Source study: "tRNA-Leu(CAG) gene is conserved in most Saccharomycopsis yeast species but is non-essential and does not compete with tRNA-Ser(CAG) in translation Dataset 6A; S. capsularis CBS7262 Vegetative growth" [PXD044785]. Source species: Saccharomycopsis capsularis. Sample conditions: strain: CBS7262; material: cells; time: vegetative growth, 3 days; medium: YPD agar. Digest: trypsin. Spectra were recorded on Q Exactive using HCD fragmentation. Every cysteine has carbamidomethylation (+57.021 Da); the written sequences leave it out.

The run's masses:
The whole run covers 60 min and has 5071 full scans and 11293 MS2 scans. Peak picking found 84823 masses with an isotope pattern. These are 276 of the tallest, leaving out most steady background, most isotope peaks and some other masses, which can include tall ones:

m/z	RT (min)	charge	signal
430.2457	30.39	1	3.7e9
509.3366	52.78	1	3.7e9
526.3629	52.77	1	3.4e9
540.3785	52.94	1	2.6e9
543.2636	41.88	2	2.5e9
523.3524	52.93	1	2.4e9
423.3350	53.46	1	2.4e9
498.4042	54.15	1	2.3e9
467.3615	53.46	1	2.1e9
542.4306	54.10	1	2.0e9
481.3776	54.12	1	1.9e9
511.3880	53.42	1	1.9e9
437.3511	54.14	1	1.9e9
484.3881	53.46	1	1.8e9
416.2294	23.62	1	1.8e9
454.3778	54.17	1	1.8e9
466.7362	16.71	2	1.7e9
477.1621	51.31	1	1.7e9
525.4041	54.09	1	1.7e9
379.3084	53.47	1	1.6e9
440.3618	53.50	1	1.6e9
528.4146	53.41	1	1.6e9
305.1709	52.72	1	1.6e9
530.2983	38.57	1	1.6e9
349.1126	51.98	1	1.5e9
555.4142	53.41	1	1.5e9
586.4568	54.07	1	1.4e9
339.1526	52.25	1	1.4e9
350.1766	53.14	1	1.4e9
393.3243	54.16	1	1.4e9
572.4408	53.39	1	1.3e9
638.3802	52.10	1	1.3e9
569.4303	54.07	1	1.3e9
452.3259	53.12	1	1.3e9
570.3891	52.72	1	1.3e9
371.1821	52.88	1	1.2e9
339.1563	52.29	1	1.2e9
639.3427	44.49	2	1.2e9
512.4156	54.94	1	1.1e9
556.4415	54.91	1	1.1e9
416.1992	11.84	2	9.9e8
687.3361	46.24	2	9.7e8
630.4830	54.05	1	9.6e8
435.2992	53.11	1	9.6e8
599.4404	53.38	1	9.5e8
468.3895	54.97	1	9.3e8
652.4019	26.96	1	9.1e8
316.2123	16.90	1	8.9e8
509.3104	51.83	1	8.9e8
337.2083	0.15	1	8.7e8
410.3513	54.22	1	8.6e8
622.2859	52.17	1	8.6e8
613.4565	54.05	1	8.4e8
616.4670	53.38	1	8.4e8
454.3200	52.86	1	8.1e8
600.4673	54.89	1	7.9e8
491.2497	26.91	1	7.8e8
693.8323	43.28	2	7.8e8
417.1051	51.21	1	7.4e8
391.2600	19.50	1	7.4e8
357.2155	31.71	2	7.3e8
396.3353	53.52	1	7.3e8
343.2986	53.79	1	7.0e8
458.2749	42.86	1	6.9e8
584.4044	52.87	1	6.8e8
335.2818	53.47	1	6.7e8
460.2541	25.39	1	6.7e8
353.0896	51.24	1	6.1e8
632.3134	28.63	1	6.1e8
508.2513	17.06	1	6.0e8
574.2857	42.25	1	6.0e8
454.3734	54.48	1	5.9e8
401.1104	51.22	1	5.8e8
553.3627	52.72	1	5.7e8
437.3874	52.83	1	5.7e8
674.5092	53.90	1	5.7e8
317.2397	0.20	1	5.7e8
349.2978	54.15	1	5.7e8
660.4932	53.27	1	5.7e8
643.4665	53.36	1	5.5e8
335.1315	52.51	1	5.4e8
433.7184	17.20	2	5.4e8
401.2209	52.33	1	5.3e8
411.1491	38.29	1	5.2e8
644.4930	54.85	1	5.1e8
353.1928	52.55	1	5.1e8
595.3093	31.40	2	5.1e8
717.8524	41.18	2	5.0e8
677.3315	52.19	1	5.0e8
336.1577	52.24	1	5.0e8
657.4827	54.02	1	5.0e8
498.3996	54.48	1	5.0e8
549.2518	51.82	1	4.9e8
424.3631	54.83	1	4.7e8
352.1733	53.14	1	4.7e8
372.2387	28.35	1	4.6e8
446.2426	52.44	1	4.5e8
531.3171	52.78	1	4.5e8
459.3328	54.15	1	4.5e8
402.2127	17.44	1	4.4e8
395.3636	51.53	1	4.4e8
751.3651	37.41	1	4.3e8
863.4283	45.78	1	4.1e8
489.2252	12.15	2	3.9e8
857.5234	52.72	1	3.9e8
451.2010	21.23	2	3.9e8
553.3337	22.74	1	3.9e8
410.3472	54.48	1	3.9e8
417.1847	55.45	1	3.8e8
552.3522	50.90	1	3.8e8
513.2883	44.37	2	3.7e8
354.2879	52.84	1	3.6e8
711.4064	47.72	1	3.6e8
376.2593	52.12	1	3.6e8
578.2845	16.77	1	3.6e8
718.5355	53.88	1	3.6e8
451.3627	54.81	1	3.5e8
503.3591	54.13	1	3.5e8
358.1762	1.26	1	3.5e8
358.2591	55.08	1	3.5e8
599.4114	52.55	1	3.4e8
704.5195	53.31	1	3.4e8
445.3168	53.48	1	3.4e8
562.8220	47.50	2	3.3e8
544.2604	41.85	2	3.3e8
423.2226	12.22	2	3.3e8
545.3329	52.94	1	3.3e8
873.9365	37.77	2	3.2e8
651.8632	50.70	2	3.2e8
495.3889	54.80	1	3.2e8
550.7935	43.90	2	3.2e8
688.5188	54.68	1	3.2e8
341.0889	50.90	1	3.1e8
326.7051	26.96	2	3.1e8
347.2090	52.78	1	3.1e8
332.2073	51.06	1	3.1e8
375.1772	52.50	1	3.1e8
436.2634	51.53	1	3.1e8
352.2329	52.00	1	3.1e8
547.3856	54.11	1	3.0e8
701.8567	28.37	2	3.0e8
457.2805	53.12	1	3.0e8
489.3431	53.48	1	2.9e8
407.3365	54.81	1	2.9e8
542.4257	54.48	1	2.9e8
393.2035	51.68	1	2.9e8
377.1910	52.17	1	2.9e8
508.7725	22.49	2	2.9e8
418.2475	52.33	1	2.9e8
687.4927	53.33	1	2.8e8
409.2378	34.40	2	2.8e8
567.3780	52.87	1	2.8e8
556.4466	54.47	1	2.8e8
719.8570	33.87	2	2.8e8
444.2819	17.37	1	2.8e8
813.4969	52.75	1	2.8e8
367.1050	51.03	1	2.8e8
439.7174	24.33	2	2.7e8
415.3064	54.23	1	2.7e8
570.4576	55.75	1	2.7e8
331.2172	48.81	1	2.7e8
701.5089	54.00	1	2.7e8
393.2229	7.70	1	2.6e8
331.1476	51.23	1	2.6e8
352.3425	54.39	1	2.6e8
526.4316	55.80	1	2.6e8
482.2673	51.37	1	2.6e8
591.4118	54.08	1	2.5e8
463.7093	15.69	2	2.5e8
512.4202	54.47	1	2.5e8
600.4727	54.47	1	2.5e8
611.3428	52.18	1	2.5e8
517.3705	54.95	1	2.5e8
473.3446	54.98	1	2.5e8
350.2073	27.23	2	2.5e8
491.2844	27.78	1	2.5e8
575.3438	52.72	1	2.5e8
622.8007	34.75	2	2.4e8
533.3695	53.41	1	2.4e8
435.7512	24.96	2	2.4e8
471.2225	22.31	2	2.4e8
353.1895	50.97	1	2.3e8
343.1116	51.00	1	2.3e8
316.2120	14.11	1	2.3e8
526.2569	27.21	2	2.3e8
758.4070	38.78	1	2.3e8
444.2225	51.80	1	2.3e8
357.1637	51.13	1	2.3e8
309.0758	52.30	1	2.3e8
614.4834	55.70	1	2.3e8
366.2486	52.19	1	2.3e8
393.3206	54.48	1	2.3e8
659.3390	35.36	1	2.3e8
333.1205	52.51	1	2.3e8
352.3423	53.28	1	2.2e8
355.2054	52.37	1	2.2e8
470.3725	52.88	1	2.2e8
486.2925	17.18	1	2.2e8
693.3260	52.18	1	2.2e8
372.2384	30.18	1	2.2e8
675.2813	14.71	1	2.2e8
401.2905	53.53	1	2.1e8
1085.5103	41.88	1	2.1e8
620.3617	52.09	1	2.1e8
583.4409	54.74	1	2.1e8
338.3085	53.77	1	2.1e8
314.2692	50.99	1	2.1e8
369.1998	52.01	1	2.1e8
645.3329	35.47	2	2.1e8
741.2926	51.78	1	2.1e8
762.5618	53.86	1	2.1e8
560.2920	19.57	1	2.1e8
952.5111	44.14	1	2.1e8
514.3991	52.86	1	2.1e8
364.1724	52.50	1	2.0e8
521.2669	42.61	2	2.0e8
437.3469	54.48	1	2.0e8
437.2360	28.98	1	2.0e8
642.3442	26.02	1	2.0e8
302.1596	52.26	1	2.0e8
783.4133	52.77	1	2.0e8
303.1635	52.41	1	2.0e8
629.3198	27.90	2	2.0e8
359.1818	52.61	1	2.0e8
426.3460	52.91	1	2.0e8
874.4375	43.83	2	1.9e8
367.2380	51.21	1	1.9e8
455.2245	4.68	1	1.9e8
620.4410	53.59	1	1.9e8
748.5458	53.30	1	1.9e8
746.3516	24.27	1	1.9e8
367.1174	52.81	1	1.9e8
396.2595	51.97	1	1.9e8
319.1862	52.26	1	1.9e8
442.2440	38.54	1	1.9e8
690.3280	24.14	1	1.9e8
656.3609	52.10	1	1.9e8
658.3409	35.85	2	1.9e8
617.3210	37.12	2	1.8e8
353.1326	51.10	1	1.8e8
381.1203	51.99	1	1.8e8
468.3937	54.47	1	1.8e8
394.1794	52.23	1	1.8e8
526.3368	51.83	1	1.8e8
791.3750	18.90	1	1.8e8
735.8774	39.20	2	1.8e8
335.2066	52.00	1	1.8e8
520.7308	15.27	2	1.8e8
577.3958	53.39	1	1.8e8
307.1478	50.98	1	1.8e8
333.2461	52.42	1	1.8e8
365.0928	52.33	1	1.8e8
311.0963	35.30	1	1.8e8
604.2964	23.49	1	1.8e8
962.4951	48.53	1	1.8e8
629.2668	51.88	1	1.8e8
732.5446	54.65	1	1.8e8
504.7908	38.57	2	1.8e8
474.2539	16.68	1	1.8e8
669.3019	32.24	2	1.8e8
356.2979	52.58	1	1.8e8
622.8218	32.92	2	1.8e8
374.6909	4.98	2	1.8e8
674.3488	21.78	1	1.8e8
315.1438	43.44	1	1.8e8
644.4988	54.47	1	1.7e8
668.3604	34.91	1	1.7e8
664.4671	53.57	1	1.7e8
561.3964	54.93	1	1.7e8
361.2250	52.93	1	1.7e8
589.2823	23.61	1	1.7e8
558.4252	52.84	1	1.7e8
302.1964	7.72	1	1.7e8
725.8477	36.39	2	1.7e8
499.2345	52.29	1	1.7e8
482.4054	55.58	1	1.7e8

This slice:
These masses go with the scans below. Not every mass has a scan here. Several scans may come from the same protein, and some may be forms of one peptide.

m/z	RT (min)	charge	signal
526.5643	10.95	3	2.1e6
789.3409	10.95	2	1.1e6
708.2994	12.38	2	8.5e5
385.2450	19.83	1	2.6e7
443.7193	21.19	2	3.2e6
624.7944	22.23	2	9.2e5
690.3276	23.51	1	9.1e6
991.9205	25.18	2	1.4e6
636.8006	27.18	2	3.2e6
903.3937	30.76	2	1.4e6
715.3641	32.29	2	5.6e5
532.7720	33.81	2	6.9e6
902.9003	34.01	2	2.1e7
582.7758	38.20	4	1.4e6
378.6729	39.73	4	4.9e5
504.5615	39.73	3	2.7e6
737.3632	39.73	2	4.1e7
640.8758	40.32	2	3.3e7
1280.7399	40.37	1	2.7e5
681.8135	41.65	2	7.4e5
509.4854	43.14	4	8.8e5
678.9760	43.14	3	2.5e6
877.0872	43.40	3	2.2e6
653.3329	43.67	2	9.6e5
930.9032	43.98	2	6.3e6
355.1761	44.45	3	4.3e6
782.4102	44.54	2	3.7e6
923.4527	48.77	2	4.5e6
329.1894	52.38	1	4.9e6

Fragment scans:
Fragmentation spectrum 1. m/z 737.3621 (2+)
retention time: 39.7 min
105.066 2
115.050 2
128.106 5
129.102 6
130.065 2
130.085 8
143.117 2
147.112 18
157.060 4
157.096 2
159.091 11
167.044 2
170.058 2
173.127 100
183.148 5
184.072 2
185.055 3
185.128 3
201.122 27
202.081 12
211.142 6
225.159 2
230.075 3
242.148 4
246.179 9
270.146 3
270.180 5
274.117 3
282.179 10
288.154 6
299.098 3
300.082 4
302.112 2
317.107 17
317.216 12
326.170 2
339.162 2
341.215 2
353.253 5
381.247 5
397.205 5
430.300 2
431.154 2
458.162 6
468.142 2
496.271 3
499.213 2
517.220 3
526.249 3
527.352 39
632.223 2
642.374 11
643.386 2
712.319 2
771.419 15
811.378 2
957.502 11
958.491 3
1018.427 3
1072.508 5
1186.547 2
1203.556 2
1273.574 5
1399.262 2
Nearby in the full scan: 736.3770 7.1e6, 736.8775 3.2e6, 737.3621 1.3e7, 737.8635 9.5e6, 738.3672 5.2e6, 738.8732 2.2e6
Suggested sequence: SISNDWEDPLAVK
Posterior probability: 0.99
Alternative assignments: none in contention
Peak assignments:
105.066 2 <none>
115.050 2 <none>
128.106 5 <none>
129.102 6 <y1-H2O+>
130.065 2 <none>
130.085 8 <y1-NH3+>
143.117 2 <none>
147.112 18 <y1+>
157.060 4 <none>
157.096 2 <none>
159.091 11 <immonium W>
167.044 2 <none>
170.058 2 <none>
173.127 100 <a2+>
183.148 5 <PL-CO internal>
184.072 2 <SN-H2O internal>
185.055 3 <none>
185.128 3 <LA internal>
201.122 27 <b2+>
202.081 12 <SN internal>
211.142 6 <PL internal>
225.159 2 <none>
230.075 3 <ND internal>
242.148 4 <none>
246.179 9 <y2+>
270.146 3 <b3-H2O+>
270.180 5 <none>
274.117 3 <DW-CO internal>
282.179 10 <PLA internal>
288.154 6 <b3+>
299.098 3 <SND-H2O internal>
300.082 4 <none>
302.112 2 <DW internal>
317.107 17 <SND internal>
317.216 12 <y3+>
326.170 2 <DPL internal>
339.162 2 <none>
341.215 2 <none>
353.253 5 <none>
381.247 5 <PLAV internal>
397.205 5 <DPLA internal>
430.300 2 <y4+>
431.154 2 <DWE internal>
458.162 6 <none>
468.142 2 <none>
496.271 3 <none>
499.213 2 <b5-H2O+>
517.220 3 <b5+>
526.249 3 <none>
527.352 39 <y5+>
632.223 2 <none>
642.374 11 <y6+>
643.386 2 <none>
712.319 2 <none>
771.419 15 <y7+>
811.378 2 <none>
957.502 11 <y8+>
958.491 3 <none>
1018.427 3 <none>
1072.508 5 <none>
1186.547 2 <none>
1203.556 2 <none>
1273.574 5 <none>
1399.262 2 <none>

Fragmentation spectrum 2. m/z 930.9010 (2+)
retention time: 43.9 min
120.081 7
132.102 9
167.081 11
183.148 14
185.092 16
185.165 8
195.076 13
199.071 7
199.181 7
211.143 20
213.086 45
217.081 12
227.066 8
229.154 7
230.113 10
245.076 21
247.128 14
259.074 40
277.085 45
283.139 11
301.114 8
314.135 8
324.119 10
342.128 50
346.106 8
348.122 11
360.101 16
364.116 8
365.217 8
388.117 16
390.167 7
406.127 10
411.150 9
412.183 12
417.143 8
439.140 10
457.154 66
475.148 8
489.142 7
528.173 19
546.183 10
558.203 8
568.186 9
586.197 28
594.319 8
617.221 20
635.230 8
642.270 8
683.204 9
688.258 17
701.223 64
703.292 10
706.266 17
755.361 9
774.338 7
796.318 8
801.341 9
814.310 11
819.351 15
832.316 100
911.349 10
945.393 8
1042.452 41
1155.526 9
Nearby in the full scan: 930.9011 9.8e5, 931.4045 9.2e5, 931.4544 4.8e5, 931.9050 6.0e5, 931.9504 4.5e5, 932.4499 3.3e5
Suggested sequence: unidentified

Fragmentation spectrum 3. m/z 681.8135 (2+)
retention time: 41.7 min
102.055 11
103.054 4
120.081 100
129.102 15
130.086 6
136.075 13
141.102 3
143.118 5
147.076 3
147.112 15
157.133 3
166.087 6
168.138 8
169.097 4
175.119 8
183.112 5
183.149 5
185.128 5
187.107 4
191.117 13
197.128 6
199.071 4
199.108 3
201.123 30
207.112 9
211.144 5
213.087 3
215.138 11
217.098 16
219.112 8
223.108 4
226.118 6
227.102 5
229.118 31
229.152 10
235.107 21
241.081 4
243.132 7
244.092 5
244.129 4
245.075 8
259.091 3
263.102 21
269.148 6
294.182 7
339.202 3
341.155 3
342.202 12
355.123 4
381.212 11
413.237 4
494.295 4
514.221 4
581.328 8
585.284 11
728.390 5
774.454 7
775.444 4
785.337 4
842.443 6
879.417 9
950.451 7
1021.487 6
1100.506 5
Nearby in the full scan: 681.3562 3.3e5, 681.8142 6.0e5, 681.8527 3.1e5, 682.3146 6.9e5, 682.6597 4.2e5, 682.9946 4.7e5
Suggested sequence: unidentified

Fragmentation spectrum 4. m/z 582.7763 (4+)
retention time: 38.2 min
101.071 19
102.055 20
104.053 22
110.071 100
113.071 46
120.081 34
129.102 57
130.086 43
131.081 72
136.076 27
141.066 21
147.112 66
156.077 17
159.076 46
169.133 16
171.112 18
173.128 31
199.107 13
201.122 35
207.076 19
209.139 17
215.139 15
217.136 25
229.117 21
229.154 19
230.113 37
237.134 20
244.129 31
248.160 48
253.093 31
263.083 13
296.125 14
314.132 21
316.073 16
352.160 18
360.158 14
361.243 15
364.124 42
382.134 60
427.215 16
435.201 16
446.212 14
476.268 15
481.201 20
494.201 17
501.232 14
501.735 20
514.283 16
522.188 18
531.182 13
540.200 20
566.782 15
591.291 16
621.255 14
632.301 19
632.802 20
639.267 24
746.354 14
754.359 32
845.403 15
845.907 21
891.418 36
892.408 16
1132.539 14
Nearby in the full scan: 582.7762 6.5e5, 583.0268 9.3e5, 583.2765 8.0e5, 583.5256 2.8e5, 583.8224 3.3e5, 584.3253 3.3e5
Suggested sequence: ATP[+15.9949]DHVPTDLMLQHYDDLTK as its M+2 isotope
Posterior probability: 0.50
Alternative assignments: ATPDH[+15.9949]VPTDLMLQHYDDLTK as its M+2 isotope (0.35); ATPDHVP[+15.9949]TDLMLQHYDDLTK as its M+2 isotope (0.10)
Same sequence; the site is what is uncertain.
Peak assignments (best match):
101.071 19 <immonium Q>
102.055 20 <none>
104.053 22 <immonium M>
110.071 100 <immonium H>
113.071 46 <none>
120.081 34 <none>
129.102 57 <y1-H2O+>
130.086 43 <y1-NH3+>
131.081 72 <none>
136.076 27 <immonium Y>
141.066 21 <none>
147.112 66 <y1+>
156.077 17 <none>
159.076 46 <none>
169.133 16 <none>
171.112 18 <none>
173.128 31 <none>
199.107 13 <none>
201.122 35 <none>
207.076 19 <none>
209.139 17 <none>
215.139 15 <none>
217.136 25 <none>
229.117 21 <none>
229.154 19 <none>
230.113 37 <none>
237.134 20 <none>
244.129 31 <none>
248.160 48 <y2+>
253.093 31 <none>
263.083 13 <none>
296.125 14 <PTD-H2O internal>
314.132 21 <PTD internal>
316.073 16 <none>
352.160 18 <DHV internal>
360.158 14 <DLM internal>
361.243 15 <y3+>
364.124 42 <none>
382.134 60 <none>
427.215 16 <PTDL internal>
435.201 16 <none>
446.212 14 <y7++>
476.268 15 <y4+>
481.201 20 <none>
494.201 17 <none>
501.232 14 <y8-H2O++>
501.735 20 <y8-H2O++ isotope>
514.283 16 <none>
522.188 18 <none>
531.182 13 <HYDD internal>
540.200 20 <none>
566.782 15 <y9++>
591.291 16 <y5+>
621.255 14 <none>
632.301 19 <y10++>
632.802 20 <y10++ isotope>
639.267 24 <none>
746.354 14 <y12++>
754.359 32 <y6+>
845.403 15 <y14++>
845.907 21 <y14++ isotope>
891.418 36 <y7+>
892.408 16 <none>
1132.539 14 <none>

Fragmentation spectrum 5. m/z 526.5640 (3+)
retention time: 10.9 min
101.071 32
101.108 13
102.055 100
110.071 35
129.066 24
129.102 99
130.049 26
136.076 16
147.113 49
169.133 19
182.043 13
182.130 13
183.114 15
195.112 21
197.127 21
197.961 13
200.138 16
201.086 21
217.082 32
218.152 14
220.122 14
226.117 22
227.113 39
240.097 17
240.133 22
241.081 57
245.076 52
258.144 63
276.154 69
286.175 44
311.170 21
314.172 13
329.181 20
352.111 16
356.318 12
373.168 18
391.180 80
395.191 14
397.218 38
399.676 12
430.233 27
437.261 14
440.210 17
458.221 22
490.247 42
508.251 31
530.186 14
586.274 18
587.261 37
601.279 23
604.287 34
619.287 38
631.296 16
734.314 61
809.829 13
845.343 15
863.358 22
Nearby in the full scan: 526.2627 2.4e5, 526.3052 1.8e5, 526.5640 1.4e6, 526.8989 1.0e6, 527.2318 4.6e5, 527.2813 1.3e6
Suggested sequence: none found

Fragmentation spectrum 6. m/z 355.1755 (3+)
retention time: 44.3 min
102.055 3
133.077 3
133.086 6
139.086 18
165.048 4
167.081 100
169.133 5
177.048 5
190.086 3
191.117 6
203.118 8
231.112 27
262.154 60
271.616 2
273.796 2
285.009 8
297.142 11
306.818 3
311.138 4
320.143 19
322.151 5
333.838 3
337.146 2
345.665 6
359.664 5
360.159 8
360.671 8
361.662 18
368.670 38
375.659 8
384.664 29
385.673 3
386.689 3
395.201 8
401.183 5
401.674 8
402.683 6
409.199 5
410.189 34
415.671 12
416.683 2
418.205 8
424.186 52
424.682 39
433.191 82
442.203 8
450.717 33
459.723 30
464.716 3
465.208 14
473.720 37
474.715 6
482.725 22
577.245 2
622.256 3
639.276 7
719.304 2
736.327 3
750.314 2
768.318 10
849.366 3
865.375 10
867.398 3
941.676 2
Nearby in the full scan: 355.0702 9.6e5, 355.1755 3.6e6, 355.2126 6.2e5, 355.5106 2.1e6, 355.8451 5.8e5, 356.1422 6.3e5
Suggested sequence: none found

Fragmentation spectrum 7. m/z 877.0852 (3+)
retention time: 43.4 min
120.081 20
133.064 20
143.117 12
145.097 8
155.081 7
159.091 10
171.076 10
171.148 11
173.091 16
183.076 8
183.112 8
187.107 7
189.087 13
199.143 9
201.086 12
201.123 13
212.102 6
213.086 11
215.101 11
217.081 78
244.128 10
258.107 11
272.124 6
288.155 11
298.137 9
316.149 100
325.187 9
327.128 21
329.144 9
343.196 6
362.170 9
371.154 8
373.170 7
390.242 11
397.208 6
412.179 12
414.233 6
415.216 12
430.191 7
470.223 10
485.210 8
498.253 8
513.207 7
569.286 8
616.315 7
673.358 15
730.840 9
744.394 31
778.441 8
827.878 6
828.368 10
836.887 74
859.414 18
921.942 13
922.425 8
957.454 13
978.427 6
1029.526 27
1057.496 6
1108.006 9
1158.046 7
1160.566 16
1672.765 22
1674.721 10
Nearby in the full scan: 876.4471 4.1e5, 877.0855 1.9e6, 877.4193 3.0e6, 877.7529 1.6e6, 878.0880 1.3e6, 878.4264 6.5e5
Suggested sequence: no confident match

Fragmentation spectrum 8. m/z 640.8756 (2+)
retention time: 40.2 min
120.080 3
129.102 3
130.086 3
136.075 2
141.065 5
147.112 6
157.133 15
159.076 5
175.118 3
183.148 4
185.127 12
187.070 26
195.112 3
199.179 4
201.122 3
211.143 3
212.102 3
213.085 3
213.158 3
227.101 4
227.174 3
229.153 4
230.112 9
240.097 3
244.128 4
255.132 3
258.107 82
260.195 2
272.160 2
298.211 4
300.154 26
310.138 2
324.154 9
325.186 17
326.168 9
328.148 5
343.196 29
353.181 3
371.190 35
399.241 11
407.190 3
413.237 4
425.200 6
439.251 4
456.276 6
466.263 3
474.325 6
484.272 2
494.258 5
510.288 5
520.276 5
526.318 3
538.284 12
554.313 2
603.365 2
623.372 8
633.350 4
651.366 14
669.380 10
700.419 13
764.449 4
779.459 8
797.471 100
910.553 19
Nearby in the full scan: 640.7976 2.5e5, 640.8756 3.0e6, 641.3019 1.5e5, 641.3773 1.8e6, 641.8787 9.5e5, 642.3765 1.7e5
Suggested sequence: ADAILPPETLLK
Posterior probability: 0.99
Alternative assignments: none in contention
Peak assignments:
120.080 3 <none>
129.102 3 <y1-H2O+>
130.086 3 <y1-NH3+>
136.075 2 <none>
141.065 5 <none>
147.112 6 <y1+>
157.133 15 <AI-CO internal>
159.076 5 <a2+>
175.118 3 <none>
183.148 4 <LP-CO internal>
185.127 12 <AI internal>
187.070 26 <b2+>
195.112 3 <PP internal>
199.179 4 <IL-CO internal>
201.122 3 <none>
211.143 3 <LP internal>
212.102 3 <none>
213.085 3 <none>
213.158 3 <none>
227.101 4 <PE internal>
227.174 3 <IL internal>
229.153 4 <none>
230.112 9 <a3+>
240.097 3 <b3-H2O+>
244.128 4 <none>
255.132 3 <none>
258.107 82 <b3+>
260.195 2 <y2+>
272.160 2 <none>
298.211 4 <AIL internal>
300.154 26 <DAI internal>
310.138 2 <PET-H2O internal>
324.154 9 <PPE internal>
325.186 17 <none>
326.168 9 <none>
328.148 5 <PET internal>
343.196 29 <a4+>
353.181 3 <b4-H2O+>
371.190 35 <b4+>
399.241 11 <y7++>
407.190 3 <none>
413.237 4 <DAIL internal>
425.200 6 <PPET internal>
439.251 4 <none>
456.276 6 <a5+>
466.263 3 <b5-H2O+>
474.325 6 <y4+>
484.272 2 <b5+>
494.258 5 <none>
510.288 5 <none>
520.276 5 <none>
526.318 3 <none>
538.284 12 <PPETL internal>
554.313 2 <PETLL internal>
603.365 2 <y5+>
623.372 8 <none>
633.350 4 <none>
651.366 14 <PPETLL internal>
669.380 10 <none>
700.419 13 <y6+>
764.449 4 <none>
779.459 8 <y7-H2O+>
797.471 100 <y7+>
910.553 19 <y8+>

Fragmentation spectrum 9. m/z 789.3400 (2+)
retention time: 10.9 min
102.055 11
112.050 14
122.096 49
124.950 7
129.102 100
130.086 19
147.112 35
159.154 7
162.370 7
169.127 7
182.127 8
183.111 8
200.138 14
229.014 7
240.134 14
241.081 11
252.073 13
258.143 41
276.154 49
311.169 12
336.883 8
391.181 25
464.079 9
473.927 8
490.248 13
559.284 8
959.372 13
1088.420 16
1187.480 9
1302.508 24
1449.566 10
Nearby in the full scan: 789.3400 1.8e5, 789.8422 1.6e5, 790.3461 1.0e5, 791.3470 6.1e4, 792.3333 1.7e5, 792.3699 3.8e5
Suggested sequence: unknown

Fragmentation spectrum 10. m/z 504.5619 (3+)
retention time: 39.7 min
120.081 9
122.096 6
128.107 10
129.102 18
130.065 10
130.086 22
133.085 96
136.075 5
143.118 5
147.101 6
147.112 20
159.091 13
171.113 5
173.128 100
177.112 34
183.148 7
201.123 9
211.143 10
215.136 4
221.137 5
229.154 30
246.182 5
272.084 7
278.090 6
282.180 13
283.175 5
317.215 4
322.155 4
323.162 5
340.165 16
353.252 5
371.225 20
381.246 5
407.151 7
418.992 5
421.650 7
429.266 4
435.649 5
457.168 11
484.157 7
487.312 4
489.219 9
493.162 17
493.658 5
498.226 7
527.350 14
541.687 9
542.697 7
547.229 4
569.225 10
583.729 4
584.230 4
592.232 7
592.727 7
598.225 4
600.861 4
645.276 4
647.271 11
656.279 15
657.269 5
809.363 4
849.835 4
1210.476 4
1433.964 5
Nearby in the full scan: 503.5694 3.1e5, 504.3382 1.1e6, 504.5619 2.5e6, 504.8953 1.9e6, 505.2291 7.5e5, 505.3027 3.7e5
Relative to scan 1, this peptide measures about 37.95 Da heavier. Shared peaks include that scan's b2+, y1+, y2+, y3+ and y5+. Moved by the same mass: scan 1's y7+ to 809.363.
Suggested sequence: SISNDWEDPLAVK plus a calcium ion in place of two protons (+37.947 Da), site not determined
Posterior probability: 0.90
Alternative assignments: none in contention
Peak assignments:
120.081 9 <none>
122.096 6 <none>
128.107 10 <none>
129.102 18 <y1-H2O+>
130.065 10 <none>
130.086 22 <y1-NH3+>
133.085 96 <none>
136.075 5 <none>
143.118 5 <none>
147.101 6 <none>
147.112 20 <y1+>
159.091 13 <immonium W>
171.113 5 <none>
173.128 100 <a2+>
177.112 34 <none>
183.148 7 <none>
201.123 9 <b2+>
211.143 10 <none>
215.136 4 <none>
221.137 5 <none>
229.154 30 <y2-NH3+>
246.182 5 <y2+>
272.084 7 <none>
278.090 6 <none>
282.180 13 <PLA internal>
283.175 5 <none>
317.215 4 <y3+>
322.155 4 <none>
323.162 5 <none>
340.165 16 <none>
353.252 5 <none>
371.225 20 <none>
381.246 5 <PLAV internal>
407.151 7 <none>
418.992 5 <none>
421.650 7 <none>
429.266 4 <none>
435.649 5 <none>
457.168 11 <none>
484.157 7 <none>
487.312 4 <none>
489.219 9 <y8-H2O++>
493.162 17 <none>
493.658 5 <none>
498.226 7 <y8++>
527.350 14 <y5+>
541.687 9 <none>
542.697 7 <none>
547.229 4 <y9-NH3++>
569.225 10 <none>
583.729 4 <none>
584.230 4 <none>
592.232 7 <none>
592.727 7 <none>
598.225 4 <none>
600.861 4 <none>
645.276 4 <none>
647.271 11 <y11-H2O++>
656.279 15 <y11++>
657.269 5 <none>
809.363 4 <y7+>
849.835 4 <none>
1210.476 4 <none>
1433.964 5 <none>

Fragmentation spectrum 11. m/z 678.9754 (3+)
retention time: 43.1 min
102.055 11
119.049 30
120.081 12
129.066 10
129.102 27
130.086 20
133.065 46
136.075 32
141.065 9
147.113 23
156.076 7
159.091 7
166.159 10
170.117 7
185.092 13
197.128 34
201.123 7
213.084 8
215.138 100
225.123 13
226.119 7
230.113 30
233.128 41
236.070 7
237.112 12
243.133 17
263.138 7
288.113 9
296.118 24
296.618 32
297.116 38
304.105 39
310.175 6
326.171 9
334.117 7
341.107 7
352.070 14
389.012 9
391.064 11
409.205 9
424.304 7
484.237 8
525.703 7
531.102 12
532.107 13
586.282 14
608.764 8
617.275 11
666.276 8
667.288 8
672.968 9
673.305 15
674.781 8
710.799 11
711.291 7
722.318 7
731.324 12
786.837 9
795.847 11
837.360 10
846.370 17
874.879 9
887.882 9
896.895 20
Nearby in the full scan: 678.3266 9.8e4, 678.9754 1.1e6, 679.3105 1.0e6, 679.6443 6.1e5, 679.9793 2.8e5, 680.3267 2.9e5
Suggested sequence: ELTTEIDNNIEQISSYK and a calcium ion in place of two protons (+37.947 Da), position not fixed by the fragments
Posterior probability: 0.90
Alternative assignments: none in contention
Peak assignments:
102.055 11 <a1+>
119.049 30 <none>
120.081 12 <none>
129.066 10 <none>
129.102 27 <y1-H2O+>
130.086 20 <y1-NH3+>
133.065 46 <none>
136.075 32 <immonium Y>
141.065 9 <none>
147.113 23 <y1+>
156.076 7 <none>
159.091 7 <none>
166.159 10 <none>
170.117 7 <none>
185.092 13 <none>
197.128 34 <none>
201.123 7 <none>
213.084 8 <none>
215.138 100 <a2+>
225.123 13 <b2-H2O+>
226.119 7 <none>
230.113 30 <none>
233.128 41 <none>
236.070 7 <none>
237.112 12 <none>
243.133 17 <b2+>
263.138 7 <none>
288.113 9 <none>
296.118 24 <none>
296.618 32 <none>
297.116 38 <none>
304.105 39 <none>
310.175 6 <y2+>
326.171 9 <b3-H2O+>
334.117 7 <none>
341.107 7 <none>
352.070 14 <none>
389.012 9 <none>
391.064 11 <none>
409.205 9 <none>
424.304 7 <none>
484.237 8 <y4+>
525.703 7 <none>
531.102 12 <none>
532.107 13 <none>
586.282 14 <none>
608.764 8 <y10-NH3++>
617.275 11 <y10++>
666.276 8 <y11-NH3++>
667.288 8 <none>
672.968 9 <precursor-H2O+++>
673.305 15 <precursor-NH3+++>
674.781 8 <y11++>
710.799 11 <none>
711.291 7 <none>
722.318 7 <y12-H2O++>
731.324 12 <y12++>
786.837 9 <y13-H2O++>
795.847 11 <y13++>
837.360 10 <y14-H2O++>
846.370 17 <y14++>
874.879 9 <none>
887.882 9 <y15-H2O++>
896.895 20 <y15++>

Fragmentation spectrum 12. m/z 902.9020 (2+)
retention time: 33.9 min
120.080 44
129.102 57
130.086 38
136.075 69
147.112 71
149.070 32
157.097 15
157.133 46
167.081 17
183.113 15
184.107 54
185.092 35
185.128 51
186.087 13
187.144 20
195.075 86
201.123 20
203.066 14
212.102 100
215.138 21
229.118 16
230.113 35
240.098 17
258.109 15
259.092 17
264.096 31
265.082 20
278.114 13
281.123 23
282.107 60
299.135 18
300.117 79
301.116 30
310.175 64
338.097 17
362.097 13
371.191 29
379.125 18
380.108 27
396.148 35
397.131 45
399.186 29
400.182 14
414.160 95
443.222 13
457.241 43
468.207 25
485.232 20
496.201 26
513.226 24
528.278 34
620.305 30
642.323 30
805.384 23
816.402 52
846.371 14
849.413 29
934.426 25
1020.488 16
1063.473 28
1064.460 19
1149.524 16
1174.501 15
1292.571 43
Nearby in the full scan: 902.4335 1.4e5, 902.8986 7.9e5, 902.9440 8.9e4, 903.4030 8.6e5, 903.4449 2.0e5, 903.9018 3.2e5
Suggested sequence: NPSEVTQDEYNAFYK
Posterior probability: 0.99
Alternative assignments: none in contention
Peak assignments:
120.080 44 <immonium F>
129.102 57 <y1-H2O+>
130.086 38 <y1-NH3+>
136.075 69 <immonium Y>
147.112 71 <y1+>
149.070 32 <none>
157.097 15 <none>
157.133 46 <none>
167.081 17 <none>
183.113 15 <none>
184.107 54 <a2+>
185.092 35 <none>
185.128 51 <none>
186.087 13 <none>
187.144 20 <none>
195.075 86 <b2-NH3+>
201.123 20 <none>
203.066 14 <none>
212.102 100 <b2+>
215.138 21 <none>
229.118 16 <none>
230.113 35 <none>
240.098 17 <none>
258.109 15 <none>
259.092 17 <none>
264.096 31 <none>
265.082 20 <none>
278.114 13 <none>
281.123 23 <b3-H2O+>
282.107 60 <b3-NH3+>
299.135 18 <b3+>
300.117 79 <none>
301.116 30 <none>
310.175 64 <y2+>
338.097 17 <none>
362.097 13 <none>
371.191 29 <none>
379.125 18 <none>
380.108 27 <none>
396.148 35 <none>
397.131 45 <none>
399.186 29 <none>
400.182 14 <none>
414.160 95 <none>
443.222 13 <none>
457.241 43 <y3+>
468.207 25 <none>
485.232 20 <none>
496.201 26 <none>
513.226 24 <none>
528.278 34 <y4+>
620.305 30 <none>
642.323 30 <y5+>
805.384 23 <y6+>
816.402 52 <none>
846.371 14 <none>
849.413 29 <none>
934.426 25 <y7+>
1020.488 16 <none>
1063.473 28 <none>
1064.460 19 <none>
1149.524 16 <none>
1174.501 15 <none>
1292.571 43 <none>

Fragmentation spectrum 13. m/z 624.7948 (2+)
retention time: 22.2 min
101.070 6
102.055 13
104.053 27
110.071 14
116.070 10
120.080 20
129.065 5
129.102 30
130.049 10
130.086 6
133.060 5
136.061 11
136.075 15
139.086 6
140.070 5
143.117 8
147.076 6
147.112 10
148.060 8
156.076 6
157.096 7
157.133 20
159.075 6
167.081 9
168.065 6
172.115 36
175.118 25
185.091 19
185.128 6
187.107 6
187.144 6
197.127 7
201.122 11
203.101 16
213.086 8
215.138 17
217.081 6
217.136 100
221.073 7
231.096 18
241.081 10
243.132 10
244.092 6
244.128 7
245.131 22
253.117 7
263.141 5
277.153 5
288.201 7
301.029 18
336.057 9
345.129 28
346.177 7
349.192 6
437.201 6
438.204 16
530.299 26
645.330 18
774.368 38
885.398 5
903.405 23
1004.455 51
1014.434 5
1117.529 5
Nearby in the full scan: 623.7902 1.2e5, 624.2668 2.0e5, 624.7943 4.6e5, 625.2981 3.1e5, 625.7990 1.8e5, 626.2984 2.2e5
Suggested sequence: MLTEED[+14.0157]NQVR
Posterior probability: 0.55
Alternative assignments: MLTEEDNQVR[+14.0157] (0.10)
Same sequence; the site is what is uncertain.
Peak assignments (best match):
101.070 6 <immonium Q>
102.055 13 <immonium E>
104.053 27 <immonium M>
110.071 14 <none>
116.070 10 <none>
120.080 20 <none>
129.065 5 <none>
129.102 30 <none>
130.049 10 <none>
130.086 6 <none>
133.060 5 <none>
136.061 11 <none>
136.075 15 <none>
139.086 6 <none>
140.070 5 <none>
143.117 8 <none>
147.076 6 <none>
147.112 10 <none>
148.060 8 <none>
156.076 6 <none>
157.096 7 <none>
157.133 20 <none>
159.075 6 <none>
167.081 9 <none>
168.065 6 <none>
172.115 36 <none>
175.118 25 <y1+>
185.091 19 <none>
185.128 6 <none>
187.107 6 <none>
187.144 6 <none>
197.127 7 <none>
201.122 11 <none>
203.101 16 <none>
213.086 8 <none>
215.138 17 <none>
217.081 6 <none>
217.136 100 <a2+>
221.073 7 <none>
231.096 18 <none>
241.081 10 <none>
243.132 10 <none>
244.092 6 <none>
244.128 7 <none>
245.131 22 <b2+>
253.117 7 <none>
263.141 5 <none>
277.153 5 <none>
288.201 7 <none>
301.029 18 <none>
336.057 9 <none>
345.129 28 <none>
346.177 7 <b3+>
349.192 6 <none>
437.201 6 <none>
438.204 16 <none>
530.299 26 <none>
645.330 18 <y5+>
774.368 38 <y6+>
885.398 5 <y7-H2O+>
903.405 23 <y7+>
1004.455 51 <y8+>
1014.434 5 <none>
1117.529 5 <y9+>

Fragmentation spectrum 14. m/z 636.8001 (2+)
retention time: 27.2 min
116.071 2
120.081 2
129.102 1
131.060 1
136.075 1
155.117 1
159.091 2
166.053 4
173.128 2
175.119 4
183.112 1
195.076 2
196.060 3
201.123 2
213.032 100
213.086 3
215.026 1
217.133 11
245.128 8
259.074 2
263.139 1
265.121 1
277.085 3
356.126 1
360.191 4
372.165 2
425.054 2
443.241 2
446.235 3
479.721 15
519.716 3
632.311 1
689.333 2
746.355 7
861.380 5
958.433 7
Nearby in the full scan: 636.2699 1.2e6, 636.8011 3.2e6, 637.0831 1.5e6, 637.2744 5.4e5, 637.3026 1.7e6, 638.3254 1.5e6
Suggested sequence: LSNPN[+0.9840]GGWGVDR
Posterior probability: 0.99
Alternative assignments: none in contention
Peak assignments:
116.071 2 <none>
120.081 2 <none>
129.102 1 <none>
131.060 1 <none>
136.075 1 <none>
155.117 1 <none>
159.091 2 <immonium W>
166.053 4 <none>
173.128 2 <a2+>
175.119 4 <y1+>
183.112 1 <b2-H2O+>
195.076 2 <none>
196.060 3 <none>
201.123 2 <b2+>
213.032 100 <none>
213.086 3 <none>
215.026 1 <none>
217.133 11 <none>
245.128 8 <none>
259.074 2 <none>
263.139 1 <none>
265.121 1 <none>
277.085 3 <none>
356.126 1 <none>
360.191 4 <none>
372.165 2 <none>
425.054 2 <none>
443.241 2 <none>
446.235 3 <y4+>
479.721 15 <y9++>
519.716 3 <none>
632.311 1 <y5+>
689.333 2 <y6+>
746.355 7 <y7+>
861.380 5 <y8+>
958.433 7 <y9+>

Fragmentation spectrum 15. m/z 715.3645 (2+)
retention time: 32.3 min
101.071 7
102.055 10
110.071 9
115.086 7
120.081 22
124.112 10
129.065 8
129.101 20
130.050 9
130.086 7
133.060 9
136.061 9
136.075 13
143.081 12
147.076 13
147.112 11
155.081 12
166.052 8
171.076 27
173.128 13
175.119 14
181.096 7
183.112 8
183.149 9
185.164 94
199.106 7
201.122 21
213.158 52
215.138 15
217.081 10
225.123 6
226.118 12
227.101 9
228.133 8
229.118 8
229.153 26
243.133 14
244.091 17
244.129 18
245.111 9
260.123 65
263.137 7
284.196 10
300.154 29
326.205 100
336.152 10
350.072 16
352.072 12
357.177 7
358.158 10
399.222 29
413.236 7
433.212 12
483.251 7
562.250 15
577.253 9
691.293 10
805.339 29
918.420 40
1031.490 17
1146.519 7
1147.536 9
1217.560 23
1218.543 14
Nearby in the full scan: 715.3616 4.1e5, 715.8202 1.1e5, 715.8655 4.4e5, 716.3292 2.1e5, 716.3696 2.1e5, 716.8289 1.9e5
Suggested sequence: none found

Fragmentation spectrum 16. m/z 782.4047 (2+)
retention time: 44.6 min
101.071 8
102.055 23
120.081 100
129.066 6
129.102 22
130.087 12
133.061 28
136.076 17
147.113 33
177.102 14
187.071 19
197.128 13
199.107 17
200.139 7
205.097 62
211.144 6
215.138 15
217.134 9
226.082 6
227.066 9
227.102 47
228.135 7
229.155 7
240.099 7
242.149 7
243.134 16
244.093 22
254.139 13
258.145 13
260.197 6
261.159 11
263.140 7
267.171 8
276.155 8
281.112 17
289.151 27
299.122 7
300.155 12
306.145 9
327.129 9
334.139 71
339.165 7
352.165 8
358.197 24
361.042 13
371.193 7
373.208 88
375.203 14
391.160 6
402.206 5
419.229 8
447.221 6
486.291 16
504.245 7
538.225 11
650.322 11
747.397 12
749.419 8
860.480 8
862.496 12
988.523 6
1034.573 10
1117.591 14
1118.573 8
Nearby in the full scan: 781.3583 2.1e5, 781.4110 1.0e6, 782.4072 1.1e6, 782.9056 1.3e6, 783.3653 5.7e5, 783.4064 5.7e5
Suggested sequence: FGEIEQINFLPEK
Posterior probability: 0.99
Alternative assignments: none in contention
Peak assignments:
101.071 8 <immonium Q>
102.055 23 <immonium E>
120.081 100 <immonium F>
129.066 6 <none>
129.102 22 <y1-H2O+>
130.087 12 <y1-NH3+>
133.061 28 <none>
136.076 17 <none>
147.113 33 <y1+>
177.102 14 <a2+>
187.071 19 <GE internal>
197.128 13 <none>
199.107 17 <PE-CO internal>
200.139 7 <IN-CO internal>
205.097 62 <b2+>
211.144 6 <LP internal>
215.138 15 <EI-CO internal>
217.134 9 <none>
226.082 6 <none>
227.066 9 <none>
227.102 47 <PE internal>
228.135 7 <IN internal>
229.155 7 <none>
240.099 7 <none>
242.149 7 <QI internal>
243.134 16 <EI internal>
244.093 22 <none>
254.139 13 <none>
258.145 13 <y2-H2O+>
260.197 6 <none>
261.159 11 <FL internal>
263.140 7 <none>
267.171 8 <none>
276.155 8 <y2+>
281.112 17 <none>
289.151 27 <none>
299.122 7 <none>
300.155 12 <GEI internal>
306.145 9 <a3+>
327.129 9 <none>
334.139 71 <b3+>
339.165 7 <none>
352.165 8 <none>
358.197 24 <none>
361.042 13 <none>
371.193 7 <IEQ internal>
373.208 88 <y3+>
375.203 14 <INF internal>
391.160 6 <none>
402.206 5 <none>
419.229 8 <a4+>
447.221 6 <b4+>
486.291 16 <y4+>
504.245 7 <none>
538.225 11 <none>
650.322 11 <none>
747.397 12 <y6+>
749.419 8 <none>
860.480 8 <y7+>
862.496 12 <none>
988.523 6 <none>
1034.573 10 <none>
1117.591 14 <y9+>
1118.573 8 <none>

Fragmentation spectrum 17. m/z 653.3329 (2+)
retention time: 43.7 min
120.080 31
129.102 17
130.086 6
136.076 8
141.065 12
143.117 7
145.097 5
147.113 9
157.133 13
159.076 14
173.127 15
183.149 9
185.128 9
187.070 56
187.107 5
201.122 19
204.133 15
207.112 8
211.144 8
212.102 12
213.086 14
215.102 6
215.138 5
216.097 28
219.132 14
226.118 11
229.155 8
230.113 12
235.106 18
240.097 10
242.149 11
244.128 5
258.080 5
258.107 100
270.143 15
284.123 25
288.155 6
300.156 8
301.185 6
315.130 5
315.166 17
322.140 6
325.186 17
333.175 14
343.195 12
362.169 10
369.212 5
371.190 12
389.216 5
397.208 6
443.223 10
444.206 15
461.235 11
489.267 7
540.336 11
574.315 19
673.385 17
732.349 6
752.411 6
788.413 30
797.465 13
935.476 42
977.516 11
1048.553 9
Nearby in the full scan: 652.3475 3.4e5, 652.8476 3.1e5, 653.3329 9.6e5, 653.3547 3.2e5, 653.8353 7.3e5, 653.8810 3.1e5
Suggested sequence: unassigned

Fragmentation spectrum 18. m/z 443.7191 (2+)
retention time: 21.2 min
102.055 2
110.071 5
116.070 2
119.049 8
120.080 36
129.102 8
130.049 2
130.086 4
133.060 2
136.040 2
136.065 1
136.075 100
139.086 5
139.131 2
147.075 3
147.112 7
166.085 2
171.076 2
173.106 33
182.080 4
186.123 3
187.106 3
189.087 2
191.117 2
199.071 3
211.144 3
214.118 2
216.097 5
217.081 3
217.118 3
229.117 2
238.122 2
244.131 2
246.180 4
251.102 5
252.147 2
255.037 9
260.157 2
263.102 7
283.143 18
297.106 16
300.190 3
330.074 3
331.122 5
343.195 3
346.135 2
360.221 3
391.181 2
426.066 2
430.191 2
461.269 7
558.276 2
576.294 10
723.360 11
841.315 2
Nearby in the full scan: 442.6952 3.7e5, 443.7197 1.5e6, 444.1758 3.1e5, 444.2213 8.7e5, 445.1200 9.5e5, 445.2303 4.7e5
Suggested sequence: YFDTNVK
Posterior probability: 0.99
Alternative assignments: none in contention
Peak assignments:
102.055 2 <none>
110.071 5 <none>
116.070 2 <none>
119.049 8 <none>
120.080 36 <immonium F>
129.102 8 <y1-H2O+>
130.049 2 <none>
130.086 4 <y1-NH3+>
133.060 2 <none>
136.040 2 <none>
136.065 1 <none>
136.075 100 <immonium Y>
139.086 5 <none>
139.131 2 <none>
147.075 3 <none>
147.112 7 <y1+>
166.085 2 <none>
171.076 2 <none>
173.106 33 <none>
182.080 4 <none>
186.123 3 <NV-CO internal>
187.106 3 <none>
189.087 2 <DT-CO internal>
191.117 2 <none>
199.071 3 <DT-H2O internal>
211.144 3 <none>
214.118 2 <NV internal>
216.097 5 <TN internal>
217.081 3 <DT internal>
217.118 3 <none>
229.117 2 <none>
238.122 2 <none>
244.131 2 <none>
246.180 4 <y2+>
251.102 5 <none>
252.147 2 <none>
255.037 9 <none>
260.157 2 <none>
263.102 7 <FD internal>
283.143 18 <a2+>
297.106 16 <none>
300.190 3 <none>
330.074 3 <none>
331.122 5 <DTN internal>
343.195 3 <y3-NH3+>
346.135 2 <none>
360.221 3 <y3+>
391.181 2 <none>
426.066 2 <none>
430.191 2 <DTNV internal>
461.269 7 <y4+>
558.276 2 <none>
576.294 10 <y5+>
723.360 11 <y6+>
841.315 2 <none>

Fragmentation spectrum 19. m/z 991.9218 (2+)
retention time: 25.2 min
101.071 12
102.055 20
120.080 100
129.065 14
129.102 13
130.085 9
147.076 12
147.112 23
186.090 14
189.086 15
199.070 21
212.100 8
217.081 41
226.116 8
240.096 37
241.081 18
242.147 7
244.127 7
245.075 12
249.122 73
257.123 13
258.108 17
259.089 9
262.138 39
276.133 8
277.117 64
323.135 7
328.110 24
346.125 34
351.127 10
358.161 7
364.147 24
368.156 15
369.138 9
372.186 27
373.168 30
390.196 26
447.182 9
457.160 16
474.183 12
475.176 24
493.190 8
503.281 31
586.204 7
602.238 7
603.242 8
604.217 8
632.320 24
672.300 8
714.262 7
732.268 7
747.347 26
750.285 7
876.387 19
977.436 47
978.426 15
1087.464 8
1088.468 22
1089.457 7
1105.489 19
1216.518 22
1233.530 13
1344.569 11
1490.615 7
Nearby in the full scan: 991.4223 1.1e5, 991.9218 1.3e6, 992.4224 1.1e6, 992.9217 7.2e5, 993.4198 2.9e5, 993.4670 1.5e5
Suggested sequence: FQ[+0.9840]SEEQQQTEDELQDK
Posterior probability: 0.98
Alternative assignments: none in contention
Peak assignments:
101.071 12 <immonium Q>
102.055 20 <immonium E>
120.080 100 <immonium F>
129.065 14 <none>
129.102 13 <y1-H2O+>
130.085 9 <y1-NH3+>
147.076 12 <none>
147.112 23 <y1+>
186.090 14 <none>
189.086 15 <Q[+0.9840]S-CO internal>
199.070 21 <Q[+0.9840]S-H2O internal>
212.100 8 <none>
217.081 41 <Q[+0.9840]S internal>
226.116 8 <none>
240.096 37 <EQ-H2O internal>
241.081 18 <EE-H2O internal>
242.147 7 <LQ internal>
244.127 7 <y2-H2O+>
245.075 12 <ED internal>
249.122 73 <a2+>
257.123 13 <QQ internal>
258.108 17 <EQ internal>
259.089 9 <EE internal>
262.138 39 <y2+>
276.133 8 <none>
277.117 64 <b2+>
323.135 7 <none>
328.110 24 <none>
346.125 34 <none>
351.127 10 <none>
358.161 7 <DEL internal>
364.147 24 <b3+>
368.156 15 <none>
369.138 9 <none>
372.186 27 <y3-H2O+>
373.168 30 <y3-NH3+>
390.196 26 <y3+>
447.182 9 <none>
457.160 16 <none>
474.183 12 <SEEQ internal>
475.176 24 <b4-H2O+>
493.190 8 <b4+>
503.281 31 <y4+>
586.204 7 <none>
602.238 7 <none>
603.242 8 <none>
604.217 8 <b5-H2O+>
632.320 24 <y5+>
672.300 8 <y11-H2O++>
714.262 7 <none>
732.268 7 <none>
747.347 26 <y6+>
750.285 7 <b6+>
876.387 19 <y7+>
977.436 47 <y8+>
978.426 15 <none>
1087.464 8 <none>
1088.468 22 <y9-NH3+>
1089.457 7 <none>
1105.489 19 <y9+>
1216.518 22 <y10-NH3+>
1233.530 13 <none>
1344.569 11 <none>
1490.615 7 <none>

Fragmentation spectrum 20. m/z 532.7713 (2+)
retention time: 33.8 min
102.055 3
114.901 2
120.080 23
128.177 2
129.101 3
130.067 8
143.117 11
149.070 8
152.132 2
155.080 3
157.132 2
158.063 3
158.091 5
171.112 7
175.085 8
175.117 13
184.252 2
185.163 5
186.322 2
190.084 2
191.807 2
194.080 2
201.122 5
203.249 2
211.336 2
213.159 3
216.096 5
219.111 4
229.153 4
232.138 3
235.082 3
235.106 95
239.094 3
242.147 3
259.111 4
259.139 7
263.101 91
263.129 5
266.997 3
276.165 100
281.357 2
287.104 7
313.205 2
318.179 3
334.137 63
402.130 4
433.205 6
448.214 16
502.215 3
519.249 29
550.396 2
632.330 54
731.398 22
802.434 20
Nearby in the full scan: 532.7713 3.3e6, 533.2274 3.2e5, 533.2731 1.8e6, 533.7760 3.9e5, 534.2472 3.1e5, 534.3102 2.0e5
Suggested sequence: DFAVLAGDTR
Posterior probability: 0.99
Alternative assignments: none in contention
Peak assignments:
102.055 3 <none>
114.901 2 <none>
120.080 23 <immonium F>
128.177 2 <none>
129.101 3 <none>
130.067 8 <none>
143.117 11 <AV-CO internal>
149.070 8 <none>
152.132 2 <none>
155.080 3 <none>
157.132 2 <none>
158.063 3 <none>
158.091 5 <y1-NH3+>
171.112 7 <AV internal>
175.085 8 <none>
175.117 13 <y1+>
184.252 2 <none>
185.163 5 <VL-CO internal>
186.322 2 <none>
190.084 2 <none>
191.807 2 <none>
194.080 2 <none>
201.122 5 <none>
203.249 2 <none>
211.336 2 <none>
213.159 3 <VL internal>
216.096 5 <none>
219.111 4 <FA internal>
229.153 4 <none>
232.138 3 <none>
235.082 3 <none>
235.106 95 <a2+>
239.094 3 <none>
242.147 3 <LAG internal>
259.111 4 <none>
259.139 7 <y2-NH3+>
263.101 91 <b2+>
263.129 5 <none>
266.997 3 <none>
276.165 100 <y2+>
281.357 2 <none>
287.104 7 <none>
313.205 2 <none>
318.179 3 <FAV internal>
334.137 63 <b3+>
402.130 4 <none>
433.205 6 <b4+>
448.214 16 <y4+>
502.215 3 <none>
519.249 29 <y5+>
550.396 2 <none>
632.330 54 <y6+>
731.398 22 <y7+>
802.434 20 <y8+>

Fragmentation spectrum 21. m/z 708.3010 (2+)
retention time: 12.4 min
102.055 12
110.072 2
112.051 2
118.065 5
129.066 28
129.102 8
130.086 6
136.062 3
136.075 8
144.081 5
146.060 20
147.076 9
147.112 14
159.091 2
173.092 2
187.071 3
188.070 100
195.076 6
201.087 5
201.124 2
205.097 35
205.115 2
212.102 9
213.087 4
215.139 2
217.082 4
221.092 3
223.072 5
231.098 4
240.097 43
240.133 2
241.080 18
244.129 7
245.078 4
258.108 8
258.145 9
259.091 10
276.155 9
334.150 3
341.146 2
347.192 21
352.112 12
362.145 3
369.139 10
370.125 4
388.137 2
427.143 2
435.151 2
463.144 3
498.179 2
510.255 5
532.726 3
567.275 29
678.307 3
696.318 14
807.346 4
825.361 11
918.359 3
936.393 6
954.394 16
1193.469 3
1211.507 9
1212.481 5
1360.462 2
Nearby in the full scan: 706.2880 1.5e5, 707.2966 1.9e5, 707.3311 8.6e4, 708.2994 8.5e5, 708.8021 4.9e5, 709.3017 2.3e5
Suggested sequence: QLM[+15.9949]N[+0.9840]SEENMFR
Posterior probability: 0.25
Alternative assignments: QLM[+15.9949]NSEENMFR as its M+1 isotope (0.15)
Deamidation and a 13C precursor both add about 1 Da.
Peak assignments (best match):
102.055 12 <immonium E>
110.072 2 <none>
112.051 2 <none>
118.065 5 <none>
129.066 28 <none>
129.102 8 <none>
130.086 6 <none>
136.062 3 <none>
136.075 8 <none>
144.081 5 <none>
146.060 20 <none>
147.076 9 <none>
147.112 14 <none>
159.091 2 <none>
173.092 2 <none>
187.071 3 <none>
188.070 100 <none>
195.076 6 <none>
201.087 5 <none>
201.124 2 <none>
205.097 35 <none>
205.115 2 <none>
212.102 9 <none>
213.087 4 <none>
215.139 2 <none>
217.082 4 <none>
221.092 3 <none>
223.072 5 <none>
231.098 4 <none>
240.097 43 <none>
240.133 2 <none>
241.080 18 <none>
244.129 7 <none>
245.078 4 <none>
258.108 8 <none>
258.145 9 <none>
259.091 10 <none>
276.155 9 <none>
334.150 3 <none>
341.146 2 <none>
347.192 21 <none>
352.112 12 <none>
362.145 3 <none>
369.139 10 <none>
370.125 4 <none>
388.137 2 <none>
427.143 2 <none>
435.151 2 <none>
463.144 3 <none>
498.179 2 <none>
510.255 5 <none>
532.726 3 <none>
567.275 29 <y4+>
678.307 3 <y5-H2O+>
696.318 14 <y5+>
807.346 4 <y6-H2O+>
825.361 11 <y6+>
918.359 3 <none>
936.393 6 <none>
954.394 16 <none>
1193.469 3 <none>
1211.507 9 <none>
1212.481 5 <none>
1360.462 2 <none>

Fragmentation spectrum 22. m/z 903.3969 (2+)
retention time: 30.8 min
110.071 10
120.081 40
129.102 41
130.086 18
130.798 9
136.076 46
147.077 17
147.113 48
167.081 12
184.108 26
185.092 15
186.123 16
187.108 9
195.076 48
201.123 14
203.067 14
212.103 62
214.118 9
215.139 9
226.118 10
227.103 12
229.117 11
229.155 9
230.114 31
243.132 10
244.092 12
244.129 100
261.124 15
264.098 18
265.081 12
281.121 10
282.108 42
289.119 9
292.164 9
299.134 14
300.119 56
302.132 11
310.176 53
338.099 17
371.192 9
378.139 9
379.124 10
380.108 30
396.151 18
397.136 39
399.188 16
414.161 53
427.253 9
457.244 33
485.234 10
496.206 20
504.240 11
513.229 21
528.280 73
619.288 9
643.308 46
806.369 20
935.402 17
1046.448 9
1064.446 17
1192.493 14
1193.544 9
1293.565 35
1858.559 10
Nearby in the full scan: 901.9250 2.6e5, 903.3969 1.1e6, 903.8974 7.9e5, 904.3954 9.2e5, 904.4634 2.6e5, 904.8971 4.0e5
Relative to scan 12, the neutral mass is about 0.99 Da heavier. The peaks in common include scan 12's b2+, b3+, y1+, y2+, y3+ and y4+. Moved by the same mass: scan 12's y5+ to 643.308, y6+ to 806.369.
Suggested sequence: NPSEVTQDEYN[+0.9840]AFYK
Posterior probability: 0.99
Alternative assignments: none in contention
Peak assignments:
110.071 10 <none>
120.081 40 <immonium F>
129.102 41 <y1-H2O+>
130.086 18 <y1-NH3+>
130.798 9 <none>
136.076 46 <immonium Y>
147.077 17 <none>
147.113 48 <y1+>
167.081 12 <PS-H2O internal>
184.108 26 <a2+>
185.092 15 <PS internal>
186.123 16 <none>
187.108 9 <none>
195.076 48 <b2-NH3+>
201.123 14 <VT internal>
203.067 14 <none>
212.103 62 <b2+>
214.118 9 <none>
215.139 9 <none>
226.118 10 <none>
227.103 12 <none>
229.117 11 <EV internal>
229.155 9 <none>
230.114 31 <TQ internal>
243.132 10 <none>
244.092 12 <QD internal>
244.129 100 <none>
261.124 15 <none>
264.098 18 <none>
265.081 12 <none>
281.121 10 <b3-H2O+>
282.108 42 <b3-NH3+>
289.119 9 <none>
292.164 9 <y2-H2O+>
299.134 14 <b3+>
300.119 56 <none>
302.132 11 <none>
310.176 53 <y2+>
338.099 17 <none>
371.192 9 <none>
378.139 9 <none>
379.124 10 <none>
380.108 30 <none>
396.151 18 <none>
397.136 39 <none>
399.188 16 <none>
414.161 53 <none>
427.253 9 <none>
457.244 33 <y3+>
485.234 10 <none>
496.206 20 <none>
504.240 11 <none>
513.229 21 <none>
528.280 73 <y4+>
619.288 9 <none>
643.308 46 <y5+>
806.369 20 <y6+>
935.402 17 <none>
1046.448 9 <none>
1064.446 17 <none>
1192.493 14 <none>
1193.544 9 <none>
1293.565 35 <none>
1858.559 10 <none>

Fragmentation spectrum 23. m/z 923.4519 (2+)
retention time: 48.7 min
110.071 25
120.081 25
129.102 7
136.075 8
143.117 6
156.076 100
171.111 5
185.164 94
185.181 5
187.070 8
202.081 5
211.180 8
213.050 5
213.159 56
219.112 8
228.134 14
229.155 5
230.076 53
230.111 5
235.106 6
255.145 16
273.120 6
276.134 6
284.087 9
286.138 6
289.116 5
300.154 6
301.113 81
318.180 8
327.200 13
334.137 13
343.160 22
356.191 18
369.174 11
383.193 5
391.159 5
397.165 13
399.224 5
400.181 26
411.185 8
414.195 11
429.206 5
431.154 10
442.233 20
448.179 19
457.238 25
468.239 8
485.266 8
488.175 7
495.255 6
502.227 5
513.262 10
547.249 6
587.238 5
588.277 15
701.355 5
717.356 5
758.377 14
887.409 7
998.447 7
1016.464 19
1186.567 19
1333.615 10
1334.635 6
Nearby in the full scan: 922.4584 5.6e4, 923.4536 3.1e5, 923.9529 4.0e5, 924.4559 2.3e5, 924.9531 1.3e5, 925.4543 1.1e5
Suggested sequence: none found

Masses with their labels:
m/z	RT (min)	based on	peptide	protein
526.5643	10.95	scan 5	unassigned	-
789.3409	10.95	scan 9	unassigned	-
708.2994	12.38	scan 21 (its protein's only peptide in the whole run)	QLM[+15.9949]N[+0.9840]SEENMFR (only a guess)	Transcriptional regulator (A0AAV5QMP0), if the peptide is right (rests on one peptide)
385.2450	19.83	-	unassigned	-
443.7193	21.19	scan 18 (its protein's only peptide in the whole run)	YFDTNVK	Mitochondrial import inner membrane translocase subunit (A0AAV5QMP7) (rests on one peptide)
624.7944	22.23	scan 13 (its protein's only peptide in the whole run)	MLTEED[+14.0157]NQVR (uncertain)	Transcription elongation factor Spt6 (A0AAV5QS22), if the peptide is right (rests on one peptide)
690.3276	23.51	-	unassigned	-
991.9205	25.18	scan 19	FQ[+0.9840]SEEQQQTEDELQDK	CSN2 of Bos taurus, a contaminant
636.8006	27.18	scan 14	LSNPN[+0.9840]GGWGVDR	Ribosomal 60S subunit protein L7A (A0AAV5QD89)
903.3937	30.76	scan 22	NPSEVTQDEYN[+0.9840]AFYK	Hsp90 family chaperone (A0AAV5QG49)
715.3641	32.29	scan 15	unassigned	-
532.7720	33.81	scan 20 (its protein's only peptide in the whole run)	DFAVLAGDTR	Proteasome core particle subunit beta 6 (A0AAV5QJ92) (rests on one peptide)
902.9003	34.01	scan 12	NPSEVTQDEYNAFYK	Hsp90 family chaperone (A0AAV5QG49)
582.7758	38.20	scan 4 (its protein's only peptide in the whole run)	ATP[+15.9949]DHVPTDLMLQHYDDLTK as its M+2 isotope (site uncertain)	NADPH dehydrogenase (A0AAV5QGE1) (rests on one peptide)
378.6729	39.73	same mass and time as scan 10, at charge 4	SISNDWEDPLAVK, carrying a calcium ion in place of two protons (+37.947 Da) at an undetermined site	Hsp90 family chaperone (A0AAV5QG49)
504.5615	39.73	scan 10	SISNDWEDPLAVK plus a calcium ion in place of two protons (+37.947 Da), site not determined	Hsp90 family chaperone (A0AAV5QG49)
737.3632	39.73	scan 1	SISNDWEDPLAVK	Hsp90 family chaperone (A0AAV5QG49)
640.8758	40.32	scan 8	ADAILPPETLLK	Ribosomal 60S subunit protein L7A (A0AAV5QD89)
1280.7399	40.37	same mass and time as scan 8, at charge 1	ADAILPPETLLK	Ribosomal 60S subunit protein L7A (A0AAV5QD89)
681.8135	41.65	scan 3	unassigned	-
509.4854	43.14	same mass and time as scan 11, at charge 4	ELTTEIDNNIEQISSYK with a calcium ion in place of two protons (+37.947 Da); the site is not settled	KRT10 of Homo sapiens (or a close relative), a contaminant
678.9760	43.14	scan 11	ELTTEIDNNIEQISSYK with a calcium ion in place of two protons (+37.947 Da); the site is not settled	KRT10 of Homo sapiens (or a close relative), a contaminant
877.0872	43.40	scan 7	unassigned	-
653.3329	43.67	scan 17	unassigned	-
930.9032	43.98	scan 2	unassigned	-
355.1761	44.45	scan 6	unassigned	-
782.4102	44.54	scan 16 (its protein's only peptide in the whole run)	FGEIEQINFLPEK	Mrn1 protein (A0AAV5QTA2) (rests on one peptide)
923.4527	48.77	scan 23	unassigned	-
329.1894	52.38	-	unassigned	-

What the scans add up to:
- Scans 1, 10, 12 and 22: 2 peptides of Hsp90 family chaperone (DASC09_009120, A0AAV5QG49, Saccharomycopsis crataegensis). These scans cover residues 275-302 of its 703 residues.
- Scans 8 and 14: 2 peptides of Ribosomal 60S subunit protein L7A (DASC09_000330, A0AAV5QD89, Saccharomycopsis crataegensis). These scans cover residues 13-24 and 217-228 of its 254 residues.